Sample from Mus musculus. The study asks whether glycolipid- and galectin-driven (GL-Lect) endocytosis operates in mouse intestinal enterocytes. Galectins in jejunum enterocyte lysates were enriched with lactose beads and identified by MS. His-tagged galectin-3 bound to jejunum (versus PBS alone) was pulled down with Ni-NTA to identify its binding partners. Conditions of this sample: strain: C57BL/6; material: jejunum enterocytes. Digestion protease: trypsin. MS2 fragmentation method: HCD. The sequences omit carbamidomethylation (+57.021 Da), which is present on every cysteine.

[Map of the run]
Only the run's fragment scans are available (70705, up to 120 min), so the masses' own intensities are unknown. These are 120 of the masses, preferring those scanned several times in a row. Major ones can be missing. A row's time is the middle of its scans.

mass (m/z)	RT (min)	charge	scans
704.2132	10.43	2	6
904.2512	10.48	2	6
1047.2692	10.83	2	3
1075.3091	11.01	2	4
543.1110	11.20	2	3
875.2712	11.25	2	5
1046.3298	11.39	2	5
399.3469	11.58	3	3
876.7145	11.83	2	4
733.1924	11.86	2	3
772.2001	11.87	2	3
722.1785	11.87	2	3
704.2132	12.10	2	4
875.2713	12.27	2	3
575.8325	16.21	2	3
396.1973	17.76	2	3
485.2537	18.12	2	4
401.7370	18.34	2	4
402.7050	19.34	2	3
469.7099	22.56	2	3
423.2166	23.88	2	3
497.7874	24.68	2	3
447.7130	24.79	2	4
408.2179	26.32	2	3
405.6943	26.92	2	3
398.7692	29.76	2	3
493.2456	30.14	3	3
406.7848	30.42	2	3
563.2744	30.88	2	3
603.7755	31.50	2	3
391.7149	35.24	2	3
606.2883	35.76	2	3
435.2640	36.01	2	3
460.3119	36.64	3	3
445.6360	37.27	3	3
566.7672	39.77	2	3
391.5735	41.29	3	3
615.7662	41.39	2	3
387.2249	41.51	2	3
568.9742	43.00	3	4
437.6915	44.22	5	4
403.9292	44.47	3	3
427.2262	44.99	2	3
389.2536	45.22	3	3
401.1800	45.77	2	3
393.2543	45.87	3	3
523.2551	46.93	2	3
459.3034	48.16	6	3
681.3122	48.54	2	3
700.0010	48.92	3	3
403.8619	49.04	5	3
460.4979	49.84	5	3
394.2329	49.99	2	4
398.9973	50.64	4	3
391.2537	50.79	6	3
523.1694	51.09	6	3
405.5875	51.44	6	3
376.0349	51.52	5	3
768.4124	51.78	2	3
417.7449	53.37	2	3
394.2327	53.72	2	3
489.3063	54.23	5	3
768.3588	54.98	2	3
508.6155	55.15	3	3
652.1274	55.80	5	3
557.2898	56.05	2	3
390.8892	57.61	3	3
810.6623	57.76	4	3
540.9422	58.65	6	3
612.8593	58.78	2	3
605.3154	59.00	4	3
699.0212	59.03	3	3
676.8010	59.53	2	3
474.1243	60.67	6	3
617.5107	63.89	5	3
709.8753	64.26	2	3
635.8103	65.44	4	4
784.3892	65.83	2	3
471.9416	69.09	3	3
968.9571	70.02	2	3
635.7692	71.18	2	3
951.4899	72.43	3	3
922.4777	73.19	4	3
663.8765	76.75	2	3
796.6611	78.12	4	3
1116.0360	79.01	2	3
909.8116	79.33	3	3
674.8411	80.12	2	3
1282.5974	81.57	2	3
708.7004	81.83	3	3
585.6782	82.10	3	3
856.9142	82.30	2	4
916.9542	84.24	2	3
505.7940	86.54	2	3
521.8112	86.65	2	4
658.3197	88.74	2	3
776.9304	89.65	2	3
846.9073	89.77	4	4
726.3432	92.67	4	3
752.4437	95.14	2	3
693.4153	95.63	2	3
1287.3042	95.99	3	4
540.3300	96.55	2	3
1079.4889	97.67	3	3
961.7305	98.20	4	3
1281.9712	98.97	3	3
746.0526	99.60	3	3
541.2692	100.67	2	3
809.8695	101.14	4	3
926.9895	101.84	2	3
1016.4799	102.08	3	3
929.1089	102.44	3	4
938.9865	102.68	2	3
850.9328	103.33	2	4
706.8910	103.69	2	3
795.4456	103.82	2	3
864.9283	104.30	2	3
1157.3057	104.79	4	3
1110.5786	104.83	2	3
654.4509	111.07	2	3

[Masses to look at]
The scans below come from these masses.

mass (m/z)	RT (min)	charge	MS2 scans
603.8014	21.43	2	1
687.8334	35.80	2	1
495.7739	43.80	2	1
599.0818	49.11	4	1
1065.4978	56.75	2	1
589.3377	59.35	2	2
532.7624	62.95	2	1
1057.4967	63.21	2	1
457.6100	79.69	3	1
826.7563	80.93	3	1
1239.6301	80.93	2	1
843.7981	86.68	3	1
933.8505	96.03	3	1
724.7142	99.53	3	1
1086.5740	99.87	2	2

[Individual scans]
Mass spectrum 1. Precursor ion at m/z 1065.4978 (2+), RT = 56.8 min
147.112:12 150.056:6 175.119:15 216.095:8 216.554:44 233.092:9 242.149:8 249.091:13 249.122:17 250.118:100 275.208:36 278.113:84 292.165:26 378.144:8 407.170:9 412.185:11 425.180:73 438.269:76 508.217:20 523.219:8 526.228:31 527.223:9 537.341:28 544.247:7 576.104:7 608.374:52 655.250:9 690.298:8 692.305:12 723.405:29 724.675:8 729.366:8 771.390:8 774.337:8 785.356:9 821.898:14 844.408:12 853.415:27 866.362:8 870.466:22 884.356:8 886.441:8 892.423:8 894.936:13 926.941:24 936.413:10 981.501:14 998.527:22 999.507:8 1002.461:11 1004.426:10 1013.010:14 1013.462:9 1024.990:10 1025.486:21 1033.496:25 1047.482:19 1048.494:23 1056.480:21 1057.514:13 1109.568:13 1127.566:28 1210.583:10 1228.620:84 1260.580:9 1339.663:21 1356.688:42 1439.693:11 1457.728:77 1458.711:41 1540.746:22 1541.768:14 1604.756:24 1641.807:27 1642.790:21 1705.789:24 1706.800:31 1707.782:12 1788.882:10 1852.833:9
Ions assigned: 147.112 = y1 +K, 275.208 = y2 +K, 438.269 = y3 +Y, 537.341 = y4 +V, 608.374 = y5 +A, 723.405 = y6 +D, 870.466 = y7 +F, 998.527 = y8 +Q, 1127.566 = y9 +E, 1228.620 = y10 +T, 1356.688 = y11 +Q, 1457.728 = y12 +T, 729.366 = y12++, 1604.756 = y13 +M(ox), 1705.789 = y14 +T, 853.415 = y14++, 926.941 = y15++ +F, 278.113 = b2 +NY, 425.180 = b3 +F, 526.228 = b4 +T, 981.501 = y8-NH3, 1109.568 = y9-H2O, 1339.663 = y11-NH3, 1641.807 = y14-CH4SO, 844.408 = y14-H2O++, 1788.882 = y15-CH4SO, 894.936 = y15-CH4SO++, 407.170 = b3-H2O, 508.217 = b4-H2O, 655.250 = b5-H2O, 884.356 = b7-H2O, 250.118 = a2, 1033.496 = prec-CH4SO++, 1056.480 = prec-H2O++, 249.091 = int(TM(ox)), 249.122 = int(FT), 292.165 = int(YK), 412.185 = int(YFT), 1706.800 = y14 isotope
Putative peptide: NYFTM(ox)TQTEQFDAVYKK
Probability correct: 0.99

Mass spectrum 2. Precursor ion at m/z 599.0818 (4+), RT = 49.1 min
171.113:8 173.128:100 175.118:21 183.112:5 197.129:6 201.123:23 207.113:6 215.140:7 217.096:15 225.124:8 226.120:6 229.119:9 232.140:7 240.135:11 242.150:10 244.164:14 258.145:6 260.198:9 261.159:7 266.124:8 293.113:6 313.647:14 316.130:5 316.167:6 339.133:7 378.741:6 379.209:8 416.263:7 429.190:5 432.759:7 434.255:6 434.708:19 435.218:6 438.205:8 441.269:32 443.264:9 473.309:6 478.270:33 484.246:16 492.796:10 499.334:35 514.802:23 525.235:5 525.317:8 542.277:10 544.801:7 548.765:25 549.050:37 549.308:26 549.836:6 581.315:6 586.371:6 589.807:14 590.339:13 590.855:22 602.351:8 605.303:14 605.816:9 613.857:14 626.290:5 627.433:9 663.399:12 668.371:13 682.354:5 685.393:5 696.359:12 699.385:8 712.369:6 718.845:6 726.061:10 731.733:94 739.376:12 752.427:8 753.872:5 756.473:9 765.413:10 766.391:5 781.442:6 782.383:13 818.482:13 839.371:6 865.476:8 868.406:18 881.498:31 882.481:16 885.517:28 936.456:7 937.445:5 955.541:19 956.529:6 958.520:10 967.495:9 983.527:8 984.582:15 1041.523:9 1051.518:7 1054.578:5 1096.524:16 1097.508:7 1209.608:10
Ions assigned: 175.118 = y1 +R, 499.334 = y4 +PVK, 627.433 = y5 +K, 756.473 = y6 +E, 378.741 = y6++, 885.517 = y7 +E, 443.264 = y7++, 984.582 = y8 +V, 492.796 = y8++, 613.857 = y10++ +EL, 663.399 = y11++ +V, 699.385 = y17+++, 731.733 = y18+++ +P, 549.050 = y18++++, 201.123 = b2 +SL, 434.255 = y7-H2O++, 183.112 = b2-H2O, 1051.518 = b9-NH3, 696.359 = b12-H2O++, 173.128 = a2, 441.269 = int(VELV), 626.290 = int(PQRED), 739.376 = int(PQREDL)
Putative peptide: SLPQREDLEVELVEEKPVKR
Probability correct: 0.99

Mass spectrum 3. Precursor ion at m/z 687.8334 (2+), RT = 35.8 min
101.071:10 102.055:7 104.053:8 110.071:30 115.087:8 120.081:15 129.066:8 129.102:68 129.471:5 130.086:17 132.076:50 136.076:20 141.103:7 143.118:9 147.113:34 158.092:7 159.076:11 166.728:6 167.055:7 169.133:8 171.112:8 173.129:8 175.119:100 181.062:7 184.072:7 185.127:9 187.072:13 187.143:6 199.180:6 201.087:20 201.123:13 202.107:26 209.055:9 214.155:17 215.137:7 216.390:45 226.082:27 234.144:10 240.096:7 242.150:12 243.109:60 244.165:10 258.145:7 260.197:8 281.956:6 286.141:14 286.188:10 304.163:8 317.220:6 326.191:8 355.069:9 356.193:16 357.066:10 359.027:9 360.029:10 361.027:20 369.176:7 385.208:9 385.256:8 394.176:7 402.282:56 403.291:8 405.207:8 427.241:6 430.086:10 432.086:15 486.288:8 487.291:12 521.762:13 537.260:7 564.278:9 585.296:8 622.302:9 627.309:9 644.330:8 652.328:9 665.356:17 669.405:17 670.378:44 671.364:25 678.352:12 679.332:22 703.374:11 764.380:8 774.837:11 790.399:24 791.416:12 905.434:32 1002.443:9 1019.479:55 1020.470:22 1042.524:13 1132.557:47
Ions assigned: 175.119 = y1 +R, 304.163 = y2 +E, 405.207 = y3 +T, 703.374 = y6 +ANL, 790.399 = y7 +S, 905.434 = y8 +D, 1019.479 = y9 +N, 1132.557 = y10 +L, 243.109 = b2 +NQ, 356.193 = b3 +L, 158.092 = y1-NH3, 1002.443 = y9-NH3, 622.302 = y11-NH3++, 226.082 = b2-NH3, 101.071 = Imm-Q, 102.055 = Imm-E
Putative peptide: NQLNDSANLTER
Probability correct: 0.99

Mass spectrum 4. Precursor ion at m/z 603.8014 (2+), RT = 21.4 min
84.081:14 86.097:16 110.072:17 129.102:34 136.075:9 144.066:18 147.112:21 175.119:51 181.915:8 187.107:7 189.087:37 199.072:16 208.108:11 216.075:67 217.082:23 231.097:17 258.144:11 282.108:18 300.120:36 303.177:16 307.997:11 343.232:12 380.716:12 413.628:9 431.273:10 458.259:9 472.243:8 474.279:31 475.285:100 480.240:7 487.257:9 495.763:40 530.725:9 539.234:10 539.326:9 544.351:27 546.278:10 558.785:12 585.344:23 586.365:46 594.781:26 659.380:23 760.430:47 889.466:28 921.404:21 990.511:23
Ions assigned: 175.119 = y1 +R, 303.177 = y2 +Q, 431.273 = y3 +K, 544.351 = y4 +L, 659.380 = y5 +D, 760.430 = y6 +T, 380.716 = y6++, 889.466 = y7 +E, 990.511 = y8 +T, 495.763 = y8++, 546.278 = y9++ +T, 217.082 = b2 +DT, 487.257 = y8-NH3++, 199.072 = b2-H2O, 300.120 = b3-H2O, 189.087 = a2, 231.097 = int(TE), 458.259 = int(TDLK), 84.081 = Imm-K-NH3, 86.097 = Imm-L/I
Putative peptide: DTTETDLKQR
Probability correct: 0.99

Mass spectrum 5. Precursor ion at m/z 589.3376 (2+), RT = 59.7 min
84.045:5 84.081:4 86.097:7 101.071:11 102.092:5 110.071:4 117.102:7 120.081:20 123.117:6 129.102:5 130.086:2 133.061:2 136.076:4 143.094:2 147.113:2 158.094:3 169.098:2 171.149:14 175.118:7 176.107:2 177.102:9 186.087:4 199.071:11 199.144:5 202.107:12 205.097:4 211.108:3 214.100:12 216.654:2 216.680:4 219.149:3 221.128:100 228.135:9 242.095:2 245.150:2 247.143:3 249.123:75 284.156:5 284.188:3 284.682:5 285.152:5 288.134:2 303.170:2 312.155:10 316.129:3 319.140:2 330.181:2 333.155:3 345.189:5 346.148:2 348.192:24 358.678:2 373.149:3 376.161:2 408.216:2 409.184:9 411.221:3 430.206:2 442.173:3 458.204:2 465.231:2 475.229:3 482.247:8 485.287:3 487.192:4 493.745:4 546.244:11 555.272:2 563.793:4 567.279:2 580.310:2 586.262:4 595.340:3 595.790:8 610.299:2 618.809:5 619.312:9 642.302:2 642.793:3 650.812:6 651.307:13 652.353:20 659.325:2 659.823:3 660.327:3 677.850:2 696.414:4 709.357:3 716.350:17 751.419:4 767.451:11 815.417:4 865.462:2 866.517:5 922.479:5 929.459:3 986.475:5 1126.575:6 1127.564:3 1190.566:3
Ions assigned: -
Putative peptide: unidentified

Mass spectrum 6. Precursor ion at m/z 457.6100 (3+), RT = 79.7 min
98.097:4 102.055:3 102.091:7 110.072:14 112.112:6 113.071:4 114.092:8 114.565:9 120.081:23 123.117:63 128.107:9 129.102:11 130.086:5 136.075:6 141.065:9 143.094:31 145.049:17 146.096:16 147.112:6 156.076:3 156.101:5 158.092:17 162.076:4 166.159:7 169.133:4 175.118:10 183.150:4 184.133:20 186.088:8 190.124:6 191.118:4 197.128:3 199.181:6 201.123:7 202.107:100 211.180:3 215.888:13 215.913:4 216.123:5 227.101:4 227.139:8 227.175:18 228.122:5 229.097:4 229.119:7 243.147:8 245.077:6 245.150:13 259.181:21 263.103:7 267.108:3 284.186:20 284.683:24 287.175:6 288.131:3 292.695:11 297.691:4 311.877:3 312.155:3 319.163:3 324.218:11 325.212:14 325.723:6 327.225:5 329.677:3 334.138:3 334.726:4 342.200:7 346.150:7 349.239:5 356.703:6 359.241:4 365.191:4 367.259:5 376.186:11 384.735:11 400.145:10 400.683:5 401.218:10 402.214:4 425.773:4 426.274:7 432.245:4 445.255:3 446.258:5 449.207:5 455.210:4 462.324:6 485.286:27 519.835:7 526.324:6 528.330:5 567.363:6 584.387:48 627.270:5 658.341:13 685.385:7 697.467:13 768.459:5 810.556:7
Ions assigned: 175.118 = y1 +R, 359.241 = y3 +LA, 584.387 = y5 +PK, 292.695 = y5++, 697.467 = y6 +L, 349.239 = y6++, 810.556 = y7 +L, 462.324 = y8++ +L, 519.835 = y9++ +D, 186.088 = b2 +NA, 567.363 = y5-NH3, 284.186 = y5-NH3++, 158.092 = a2, 120.081 = Imm-F
Putative peptide: NAFDLLLPKLAR
Probability correct: 0.99

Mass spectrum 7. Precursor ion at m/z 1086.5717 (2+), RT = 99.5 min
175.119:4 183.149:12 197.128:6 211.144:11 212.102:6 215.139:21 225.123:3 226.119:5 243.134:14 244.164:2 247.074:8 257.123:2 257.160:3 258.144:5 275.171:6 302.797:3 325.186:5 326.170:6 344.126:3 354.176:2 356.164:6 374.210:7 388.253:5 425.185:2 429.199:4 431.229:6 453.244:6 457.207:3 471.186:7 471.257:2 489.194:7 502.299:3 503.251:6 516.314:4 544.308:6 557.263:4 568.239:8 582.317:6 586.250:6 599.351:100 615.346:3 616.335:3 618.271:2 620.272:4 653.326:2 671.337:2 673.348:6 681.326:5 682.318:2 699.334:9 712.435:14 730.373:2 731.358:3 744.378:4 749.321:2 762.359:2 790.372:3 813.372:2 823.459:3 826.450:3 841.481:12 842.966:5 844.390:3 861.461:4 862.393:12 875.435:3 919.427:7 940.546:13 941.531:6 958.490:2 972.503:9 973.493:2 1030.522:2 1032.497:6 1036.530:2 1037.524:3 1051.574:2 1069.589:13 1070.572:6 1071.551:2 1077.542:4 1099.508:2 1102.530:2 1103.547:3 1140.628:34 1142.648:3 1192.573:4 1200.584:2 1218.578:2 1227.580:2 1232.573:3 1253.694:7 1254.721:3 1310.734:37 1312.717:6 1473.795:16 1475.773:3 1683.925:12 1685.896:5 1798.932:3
Ions assigned: 275.171 = y2 +QK, 388.253 = y3 +I, 502.299 = y4 +N, 599.351 = y5 +P, 712.435 = y6 +I, 841.481 = y7 +E, 940.546 = y8 +V, 1069.589 = y9 +E, 1140.628 = y10 +A, 1253.694 = y11 +I, 1310.734 = y12 +G, 1473.795 = y13 +Y, 1683.925 = y15 +PL, 1798.932 = y16 +D, 243.134 = b2 +EI, 489.194 = b4 +MD, 586.250 = b5 +P, 699.334 = b6 +L, 862.393 = b7 +Y, 919.427 = b8 +G, 1032.497 = b9 +I, 1103.547 = b10 +A, 1232.573 = b11 +E, 257.160 = y2-H2O, 258.144 = y2-NH3, 582.317 = y5-NH3, 823.459 = y7-H2O, 1051.574 = y9-H2O, 225.123 = b2-H2O, 356.164 = b3-H2O, 471.186 = b4-H2O, 568.239 = b5-H2O, 681.326 = b6-H2O, 844.390 = b7-H2O, 215.139 = a2, 1077.542 = prec-H2O++, 183.149 = int(PL-CO), 211.144 = int(PL), 212.102 = int(PN), 247.074 = int(MD), 325.186 = int(IPN), 326.170 = int(DPL), 344.126 = int(MDP), 374.210 = int(PLY), 429.199 = int(AEVE), 431.229 = int(PLYG), 453.244 = int(PNIQ), 544.308 = int(PLYGI), 615.346 = int(PLYGIA)
Putative peptide: EIMDPLYGIAEVEIPNIQK
Probability correct: 0.99

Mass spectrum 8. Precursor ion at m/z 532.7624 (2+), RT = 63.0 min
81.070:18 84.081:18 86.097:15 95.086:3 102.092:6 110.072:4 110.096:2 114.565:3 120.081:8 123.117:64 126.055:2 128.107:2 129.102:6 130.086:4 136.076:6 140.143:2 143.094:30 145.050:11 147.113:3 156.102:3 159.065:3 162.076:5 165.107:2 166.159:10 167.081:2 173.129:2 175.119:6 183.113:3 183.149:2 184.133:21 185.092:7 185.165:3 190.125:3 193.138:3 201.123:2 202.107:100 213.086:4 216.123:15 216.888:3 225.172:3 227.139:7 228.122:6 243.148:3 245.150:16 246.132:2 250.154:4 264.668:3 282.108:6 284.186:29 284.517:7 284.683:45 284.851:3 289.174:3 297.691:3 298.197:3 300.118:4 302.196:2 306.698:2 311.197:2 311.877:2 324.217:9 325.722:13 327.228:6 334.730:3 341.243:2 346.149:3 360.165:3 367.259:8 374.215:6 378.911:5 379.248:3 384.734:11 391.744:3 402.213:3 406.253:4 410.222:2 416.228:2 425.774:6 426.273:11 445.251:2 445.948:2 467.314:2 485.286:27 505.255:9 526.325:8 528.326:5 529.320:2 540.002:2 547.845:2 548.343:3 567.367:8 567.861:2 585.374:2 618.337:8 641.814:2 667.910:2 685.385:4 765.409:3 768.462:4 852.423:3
Ions assigned: 175.119 = y1 +R, 374.215 = y4 +GAA, 505.255 = y5 +M, 618.337 = y6 +L, 765.409 = y7 +F, 213.086 = b2 +DP, 300.118 = b3 +S, 282.108 = b3-H2O, 185.092 = a2, 86.097 = Imm-L/I, 120.081 = Imm-F
Putative peptide: DPSFLMGAAR
Probability correct: 0.90

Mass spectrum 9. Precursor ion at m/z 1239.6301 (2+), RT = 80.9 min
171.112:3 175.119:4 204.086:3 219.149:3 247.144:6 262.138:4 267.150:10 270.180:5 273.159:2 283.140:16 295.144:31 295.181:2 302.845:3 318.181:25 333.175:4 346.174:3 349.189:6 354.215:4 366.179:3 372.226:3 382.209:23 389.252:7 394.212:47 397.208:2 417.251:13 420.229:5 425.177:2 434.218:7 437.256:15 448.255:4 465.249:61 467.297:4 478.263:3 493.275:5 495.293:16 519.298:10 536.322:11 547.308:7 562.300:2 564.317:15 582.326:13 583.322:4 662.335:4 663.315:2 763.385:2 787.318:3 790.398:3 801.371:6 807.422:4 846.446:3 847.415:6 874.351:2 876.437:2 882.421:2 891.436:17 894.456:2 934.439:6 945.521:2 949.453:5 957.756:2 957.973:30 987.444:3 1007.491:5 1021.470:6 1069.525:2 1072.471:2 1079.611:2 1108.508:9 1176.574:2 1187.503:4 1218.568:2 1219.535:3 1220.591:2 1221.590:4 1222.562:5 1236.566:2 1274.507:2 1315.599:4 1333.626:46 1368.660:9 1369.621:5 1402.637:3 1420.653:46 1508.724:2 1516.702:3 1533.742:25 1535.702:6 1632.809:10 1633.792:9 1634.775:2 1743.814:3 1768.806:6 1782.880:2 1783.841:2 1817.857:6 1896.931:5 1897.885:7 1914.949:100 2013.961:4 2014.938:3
Ions assigned: 262.138 = y2 +DK, 333.175 = y3 +A, 434.218 = y4 +T, 547.308 = y5 +L, 662.335 = y6 +D, 790.398 = y8 +GA, 847.415 = y9 +G, 934.439 = y10 +S, 1021.470 = y11 +S, 1108.508 = y12 +S, 1236.566 = y13 +Q, 1333.626 = y14 +P, 1420.653 = y15 +S, 1533.742 = y16 +I, 1632.809 = y17 +V, 1817.857 = y19 +GQ, 1914.949 = y20 +P, 957.973 = y20++, 1007.491 = y21++ +V, 295.144 = b2 +FF, 394.212 = b3 +V, 465.249 = b4 +A, 564.317 = b5 +V, 846.446 = b8 +PGQ, 945.521 = b9 +V, 1218.568 = y13-H2O, 1219.535 = y13-NH3, 1315.599 = y14-H2O, 1402.637 = y15-H2O, 1516.702 = y16-NH3, 1743.814 = y18-NH3, 1896.931 = y20-H2O, 1897.885 = y20-NH3, 949.453 = y20-NH3++, 267.150 = a2, 437.256 = a4, 536.322 = a5, 171.112 = int(VA), 219.149 = int(FV-CO), 247.144 = int(FV), 270.180 = int(VAV), 283.140 = int(PGQ), 318.181 = int(FVA), 382.209 = int(VPGQ), 417.251 = int(FVAV), 495.293 = int(PGQVI), 582.326 = int(PGQVIS)
Putative peptide: FFVAVPGQVISPQSSSGGADLTADK
Probability correct: 0.99

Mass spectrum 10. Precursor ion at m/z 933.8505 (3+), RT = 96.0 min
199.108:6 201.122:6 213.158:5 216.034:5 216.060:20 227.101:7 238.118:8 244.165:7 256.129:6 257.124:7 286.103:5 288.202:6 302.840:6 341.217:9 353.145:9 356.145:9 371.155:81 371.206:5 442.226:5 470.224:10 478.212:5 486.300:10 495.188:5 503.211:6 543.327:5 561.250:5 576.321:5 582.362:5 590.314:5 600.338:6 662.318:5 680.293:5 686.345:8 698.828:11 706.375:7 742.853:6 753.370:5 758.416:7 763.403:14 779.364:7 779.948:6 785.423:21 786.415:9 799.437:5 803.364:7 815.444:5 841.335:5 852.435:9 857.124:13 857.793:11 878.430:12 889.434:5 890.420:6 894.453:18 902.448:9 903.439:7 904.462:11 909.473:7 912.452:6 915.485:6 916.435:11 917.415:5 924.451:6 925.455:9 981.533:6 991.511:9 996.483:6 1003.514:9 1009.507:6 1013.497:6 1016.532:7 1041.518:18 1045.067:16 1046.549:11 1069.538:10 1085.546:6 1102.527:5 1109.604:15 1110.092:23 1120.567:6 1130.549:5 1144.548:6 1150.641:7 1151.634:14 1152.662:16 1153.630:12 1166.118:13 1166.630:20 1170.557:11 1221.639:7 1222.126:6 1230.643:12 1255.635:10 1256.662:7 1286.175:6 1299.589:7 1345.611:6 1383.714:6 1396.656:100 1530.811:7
Ions assigned: 785.423 = y8, 1069.538 = y10 +HF, 1255.635 = y12 +SV, 1530.811 = y14 +FK, 815.444 = y15++ +V, 1045.067 = y20++, 1109.604 = y21++ +E, 1166.118 = y22++ +L, 213.158 = b2 +VI, 341.217 = b3 +Q, 582.362 = b5 +QL, 915.485 = y9-NH3, 1221.639 = y23-NH3++, 1152.662 = b11-H2O, 1153.630 = b11-NH3
Putative peptide: VIQQLEGAFALVFKSVHFPGQAVGTR
Probability correct: 0.90

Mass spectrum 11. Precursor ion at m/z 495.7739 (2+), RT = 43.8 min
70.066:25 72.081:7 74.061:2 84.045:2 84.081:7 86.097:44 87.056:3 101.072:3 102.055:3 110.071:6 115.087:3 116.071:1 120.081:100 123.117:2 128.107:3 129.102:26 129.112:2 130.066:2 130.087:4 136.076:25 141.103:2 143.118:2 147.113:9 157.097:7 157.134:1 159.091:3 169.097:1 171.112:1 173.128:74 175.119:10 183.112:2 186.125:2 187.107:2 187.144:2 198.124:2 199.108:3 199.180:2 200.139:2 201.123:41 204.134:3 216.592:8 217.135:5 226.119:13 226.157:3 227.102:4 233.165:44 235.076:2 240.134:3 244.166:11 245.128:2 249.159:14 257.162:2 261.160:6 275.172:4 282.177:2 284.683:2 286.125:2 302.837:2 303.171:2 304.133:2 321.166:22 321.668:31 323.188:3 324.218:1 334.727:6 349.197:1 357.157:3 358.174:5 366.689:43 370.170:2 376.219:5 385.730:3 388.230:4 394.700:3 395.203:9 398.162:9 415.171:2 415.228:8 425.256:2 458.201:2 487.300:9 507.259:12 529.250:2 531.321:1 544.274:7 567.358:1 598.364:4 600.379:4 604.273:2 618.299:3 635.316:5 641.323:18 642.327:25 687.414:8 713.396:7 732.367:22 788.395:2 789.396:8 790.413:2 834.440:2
Ions assigned: 175.119 = y1 +R, 388.230 = y3 +NV, 487.300 = y4 +V, 600.379 = y5 +L, 687.414 = y6 +S, 834.440 = y7 +M(ox), 157.097 = b2 +GV, 304.133 = b3 +M(ox), 257.162 = y2-NH3, 240.134 = b3-CH4SO, 286.125 = b3-H2O, 129.102 = a2, 72.081 = Imm-V, 86.097 = Imm-L/I, 87.056 = Imm-N, 129.112 = Imm-R
Putative peptide: GVM(ox)SLVNVR
Probability correct: 0.90
Probably co-isolated: FIPQMTAGK (2+), giving 147.113 = y1, 204.134 = y2, 261.160 = b2, 275.172 = y3, 376.219 = y4, 507.259 = y5, 635.316 = y6, 732.367 = y7, 789.396 = b7

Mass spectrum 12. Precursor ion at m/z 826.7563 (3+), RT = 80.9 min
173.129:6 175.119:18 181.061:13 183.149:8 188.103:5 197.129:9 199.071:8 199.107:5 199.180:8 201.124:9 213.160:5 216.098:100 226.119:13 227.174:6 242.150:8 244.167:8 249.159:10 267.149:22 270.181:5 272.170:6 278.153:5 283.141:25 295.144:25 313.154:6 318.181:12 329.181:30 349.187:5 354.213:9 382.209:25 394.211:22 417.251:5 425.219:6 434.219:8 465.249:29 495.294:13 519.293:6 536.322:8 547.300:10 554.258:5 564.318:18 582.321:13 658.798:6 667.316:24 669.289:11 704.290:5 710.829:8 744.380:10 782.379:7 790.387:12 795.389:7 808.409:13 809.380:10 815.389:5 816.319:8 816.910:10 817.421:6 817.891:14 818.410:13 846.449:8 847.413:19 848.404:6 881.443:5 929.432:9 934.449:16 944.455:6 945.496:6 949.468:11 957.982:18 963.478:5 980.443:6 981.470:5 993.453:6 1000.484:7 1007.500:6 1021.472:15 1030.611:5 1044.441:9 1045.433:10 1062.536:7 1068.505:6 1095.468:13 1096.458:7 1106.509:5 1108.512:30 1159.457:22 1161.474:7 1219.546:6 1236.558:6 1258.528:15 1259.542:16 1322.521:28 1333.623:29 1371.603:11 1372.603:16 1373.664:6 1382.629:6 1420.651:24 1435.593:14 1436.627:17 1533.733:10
The same neutral mass as scan 9, in a different charge state and at about the same time. The peaks in common include that scan's y11, y12, y13, y14, y15, y16, y20++ and y21++.
Ions assigned: 434.219 = y4, 547.300 = y5 +L, 790.387 = y8 +GAD, 847.413 = y9 +G, 934.449 = y10 +S, 1021.472 = y11 +S, 1108.512 = y12 +S, 1236.558 = y13 +Q, 1333.623 = y14 +P, 667.316 = y14++, 1420.651 = y15 +S, 710.829 = y15++, 1533.733 = y16 +I, 816.910 = y17++ +V, 957.982 = y20++ +PGQ, 1007.500 = y21++ +V, 295.144 = b2 +FF, 394.211 = b3 +V, 465.249 = b4 +A, 564.318 = b5 +V, 846.449 = b8 +PGQ, 1219.546 = y13-NH3, 658.798 = y14-NH3++, 949.468 = y20-NH3++, 267.149 = a2, 536.322 = a5, 270.181 = int(VAV), 283.141 = int(PGQ), 318.181 = int(FVA), 382.209 = int(VPGQ), 417.251 = int(FVAV), 495.294 = int(PGQVI), 582.321 = int(PGQVIS)
Putative peptide: FFVAVPGQVISPQSSSGGADLTADK
Probability correct: 0.99
Probably co-isolated: SQLYDDLM(ox)DEFMK (2+), giving 216.098 = b2, 278.153 = y2, 329.181 = b3, 425.219 = y3, 669.289 = y5, 816.319 = y6, 1044.441 = y8, 1159.457 = y9, 1322.521 = y10

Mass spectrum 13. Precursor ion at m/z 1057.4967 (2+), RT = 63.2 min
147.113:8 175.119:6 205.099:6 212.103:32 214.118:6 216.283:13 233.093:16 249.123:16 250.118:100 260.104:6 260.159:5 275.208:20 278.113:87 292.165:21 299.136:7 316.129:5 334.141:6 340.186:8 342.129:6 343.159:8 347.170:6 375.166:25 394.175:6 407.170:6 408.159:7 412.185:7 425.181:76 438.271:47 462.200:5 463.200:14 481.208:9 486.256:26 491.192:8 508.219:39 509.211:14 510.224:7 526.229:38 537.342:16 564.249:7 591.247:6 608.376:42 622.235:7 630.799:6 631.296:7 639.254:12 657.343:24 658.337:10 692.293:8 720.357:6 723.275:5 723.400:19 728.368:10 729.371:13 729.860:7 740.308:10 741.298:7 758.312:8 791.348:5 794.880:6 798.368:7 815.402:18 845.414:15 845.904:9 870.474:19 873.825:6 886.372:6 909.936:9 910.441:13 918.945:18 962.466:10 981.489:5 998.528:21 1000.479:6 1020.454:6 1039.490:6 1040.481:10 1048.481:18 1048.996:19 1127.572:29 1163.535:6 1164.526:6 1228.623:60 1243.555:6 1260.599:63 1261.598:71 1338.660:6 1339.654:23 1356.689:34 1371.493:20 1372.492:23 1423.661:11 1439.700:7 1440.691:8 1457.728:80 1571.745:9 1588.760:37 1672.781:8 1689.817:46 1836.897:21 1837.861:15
Against scan 1, this peptide measures about 16.00 Da lighter. The peaks in common include scan 1's y6, y7, y8, y9, y10, y11, y12 and y12++. Shifted by that mass, divided by the ion's charge: scan 1's y13 to 1588.760, y14 to 1689.817, y14++ to 845.414, y15++ to 918.945.
Ions assigned: 147.113 = y1 +K, 275.208 = y2 +K, 438.271 = y3 +Y, 537.342 = y4 +V, 608.376 = y5 +A, 723.400 = y6 +D, 870.474 = y7 +F, 998.528 = y8 +Q, 1127.572 = y9 +E, 1228.623 = y10 +T, 1356.689 = y11 +Q, 1457.728 = y12 +T, 729.371 = y12++, 1588.760 = y13 +M, 794.880 = y13++, 1689.817 = y14 +T, 845.414 = y14++, 1836.897 = y15 +F, 918.945 = y15++, 1000.479 = y16++ +Y, 278.113 = b2 +NY, 425.181 = b3 +F, 526.229 = b4 +T, 758.312 = b6 +MT, 886.372 = b7 +Q, 981.489 = y8-NH3, 1338.660 = y11-H2O, 1339.654 = y11-NH3, 1439.700 = y12-H2O, 1440.691 = y12-NH3, 720.357 = y12-H2O++, 1571.745 = y13-NH3, 1672.781 = y14-NH3, 909.936 = y15-H2O++, 910.441 = y15-NH3++, 260.104 = b2-H2O, 407.170 = b3-H2O, 408.159 = b3-NH3, 508.219 = b4-H2O, 509.211 = b4-NH3, 639.254 = b5-H2O, 740.308 = b6-H2O, 741.298 = b6-NH3, 250.118 = a2, 1048.481 = prec-H2O++, 1048.996 = prec-NH3++, 205.099 = int(TM-CO), 233.093 = int(TM), 249.123 = int(FT), 292.165 = int(YK), 334.141 = int(TMT), 394.175 = int(YFT-H2O), 412.185 = int(YFT), 462.200 = int(TMTQ), 481.208 = int(FTMT)
Putative peptide: NYFTMTQTEQFDAVYKK
Probability correct: 0.99

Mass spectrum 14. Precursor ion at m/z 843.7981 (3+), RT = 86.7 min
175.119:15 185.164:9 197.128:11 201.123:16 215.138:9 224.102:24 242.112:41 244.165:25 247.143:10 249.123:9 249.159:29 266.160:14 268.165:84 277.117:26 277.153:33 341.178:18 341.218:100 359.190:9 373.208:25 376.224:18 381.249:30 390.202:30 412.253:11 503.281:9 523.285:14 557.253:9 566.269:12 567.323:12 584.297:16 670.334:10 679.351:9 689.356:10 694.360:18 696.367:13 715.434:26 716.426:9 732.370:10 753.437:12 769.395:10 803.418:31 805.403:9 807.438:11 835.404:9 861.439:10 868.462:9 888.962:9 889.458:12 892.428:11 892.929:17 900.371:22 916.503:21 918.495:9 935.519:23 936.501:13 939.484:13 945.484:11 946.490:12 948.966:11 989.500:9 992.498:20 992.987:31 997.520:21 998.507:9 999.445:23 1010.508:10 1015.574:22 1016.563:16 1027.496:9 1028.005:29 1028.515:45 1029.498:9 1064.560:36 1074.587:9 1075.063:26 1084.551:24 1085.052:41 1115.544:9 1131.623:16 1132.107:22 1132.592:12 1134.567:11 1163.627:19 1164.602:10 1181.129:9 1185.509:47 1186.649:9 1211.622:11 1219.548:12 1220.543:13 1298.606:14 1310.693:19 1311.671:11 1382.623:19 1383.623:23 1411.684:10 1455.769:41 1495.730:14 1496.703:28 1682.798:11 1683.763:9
Ions assigned: -
Putative peptide: unidentified
Part of the spectrum fits: YIVFVEGYPLTISGK (2+), giving 277.153 = b2, 376.224 = b3, 715.434 = y7, 935.519 = y9, 1064.560 = y10, 1163.627 = y11, 1310.693 = y12

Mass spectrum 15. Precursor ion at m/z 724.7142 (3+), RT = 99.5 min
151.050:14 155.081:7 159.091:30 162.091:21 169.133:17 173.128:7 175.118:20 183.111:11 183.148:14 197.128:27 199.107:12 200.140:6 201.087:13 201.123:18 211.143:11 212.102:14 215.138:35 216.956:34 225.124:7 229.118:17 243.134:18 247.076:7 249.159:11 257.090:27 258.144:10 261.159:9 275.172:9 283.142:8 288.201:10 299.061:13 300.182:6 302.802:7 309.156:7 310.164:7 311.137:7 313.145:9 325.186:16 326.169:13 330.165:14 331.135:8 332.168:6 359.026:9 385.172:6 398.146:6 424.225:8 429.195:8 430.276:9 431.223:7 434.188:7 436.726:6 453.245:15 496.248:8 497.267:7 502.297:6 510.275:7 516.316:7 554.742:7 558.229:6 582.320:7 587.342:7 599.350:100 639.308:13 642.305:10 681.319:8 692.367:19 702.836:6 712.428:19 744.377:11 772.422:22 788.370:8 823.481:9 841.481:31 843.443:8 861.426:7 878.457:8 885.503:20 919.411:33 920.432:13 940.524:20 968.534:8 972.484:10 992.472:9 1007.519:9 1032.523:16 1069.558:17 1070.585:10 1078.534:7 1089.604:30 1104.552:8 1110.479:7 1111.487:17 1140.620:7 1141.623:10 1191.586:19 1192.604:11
Same neutral mass as scan 7, in a different charge state and at about the same time. Shared peaks include that scan's b2, b8, y2, y4, y5, y6, y7 and y10.
Ions assigned: 275.172 = y2 +QK, 502.297 = y4 +NI, 599.350 = y5 +P, 300.182 = y5++, 712.428 = y6 +I, 841.481 = y7 +E, 1140.620 = y10 +AEV, 243.134 = b2 +EI, 919.411 = b8, 1032.523 = b9 +I, 258.144 = y2-NH3, 582.320 = y5-NH3, 823.481 = y7-H2O, 225.124 = b2-H2O, 681.319 = b6-H2O, 215.138 = a2, 325.186 = int(IPN), 326.169 = int(DPL), 429.195 = int(AEVE), 453.245 = int(PNIQ), 1141.623 = y10 isotope
Putative peptide: EIMDPLYGIAEVEIPNIQK
Probability correct: 0.90

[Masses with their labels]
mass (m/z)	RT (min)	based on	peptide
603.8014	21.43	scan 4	DTTETDLKQR
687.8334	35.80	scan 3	NQLNDSANLTER
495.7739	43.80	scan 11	GVM(ox)SLVNVR
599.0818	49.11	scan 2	SLPQREDLEVELVEEKPVKR
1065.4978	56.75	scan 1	NYFTM(ox)TQTEQFDAVYKK
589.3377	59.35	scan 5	unlabelled
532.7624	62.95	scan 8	DPSFLMGAAR
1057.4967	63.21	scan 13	NYFTMTQTEQFDAVYKK
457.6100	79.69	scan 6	NAFDLLLPKLAR
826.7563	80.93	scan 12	FFVAVPGQVISPQSSSGGADLTADK
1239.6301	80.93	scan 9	FFVAVPGQVISPQSSSGGADLTADK
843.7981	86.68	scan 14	unlabelled
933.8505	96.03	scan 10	VIQQLEGAFALVFKSVHFPGQAVGTR
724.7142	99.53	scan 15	EIMDPLYGIAEVEIPNIQK
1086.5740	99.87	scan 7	EIMDPLYGIAEVEIPNIQK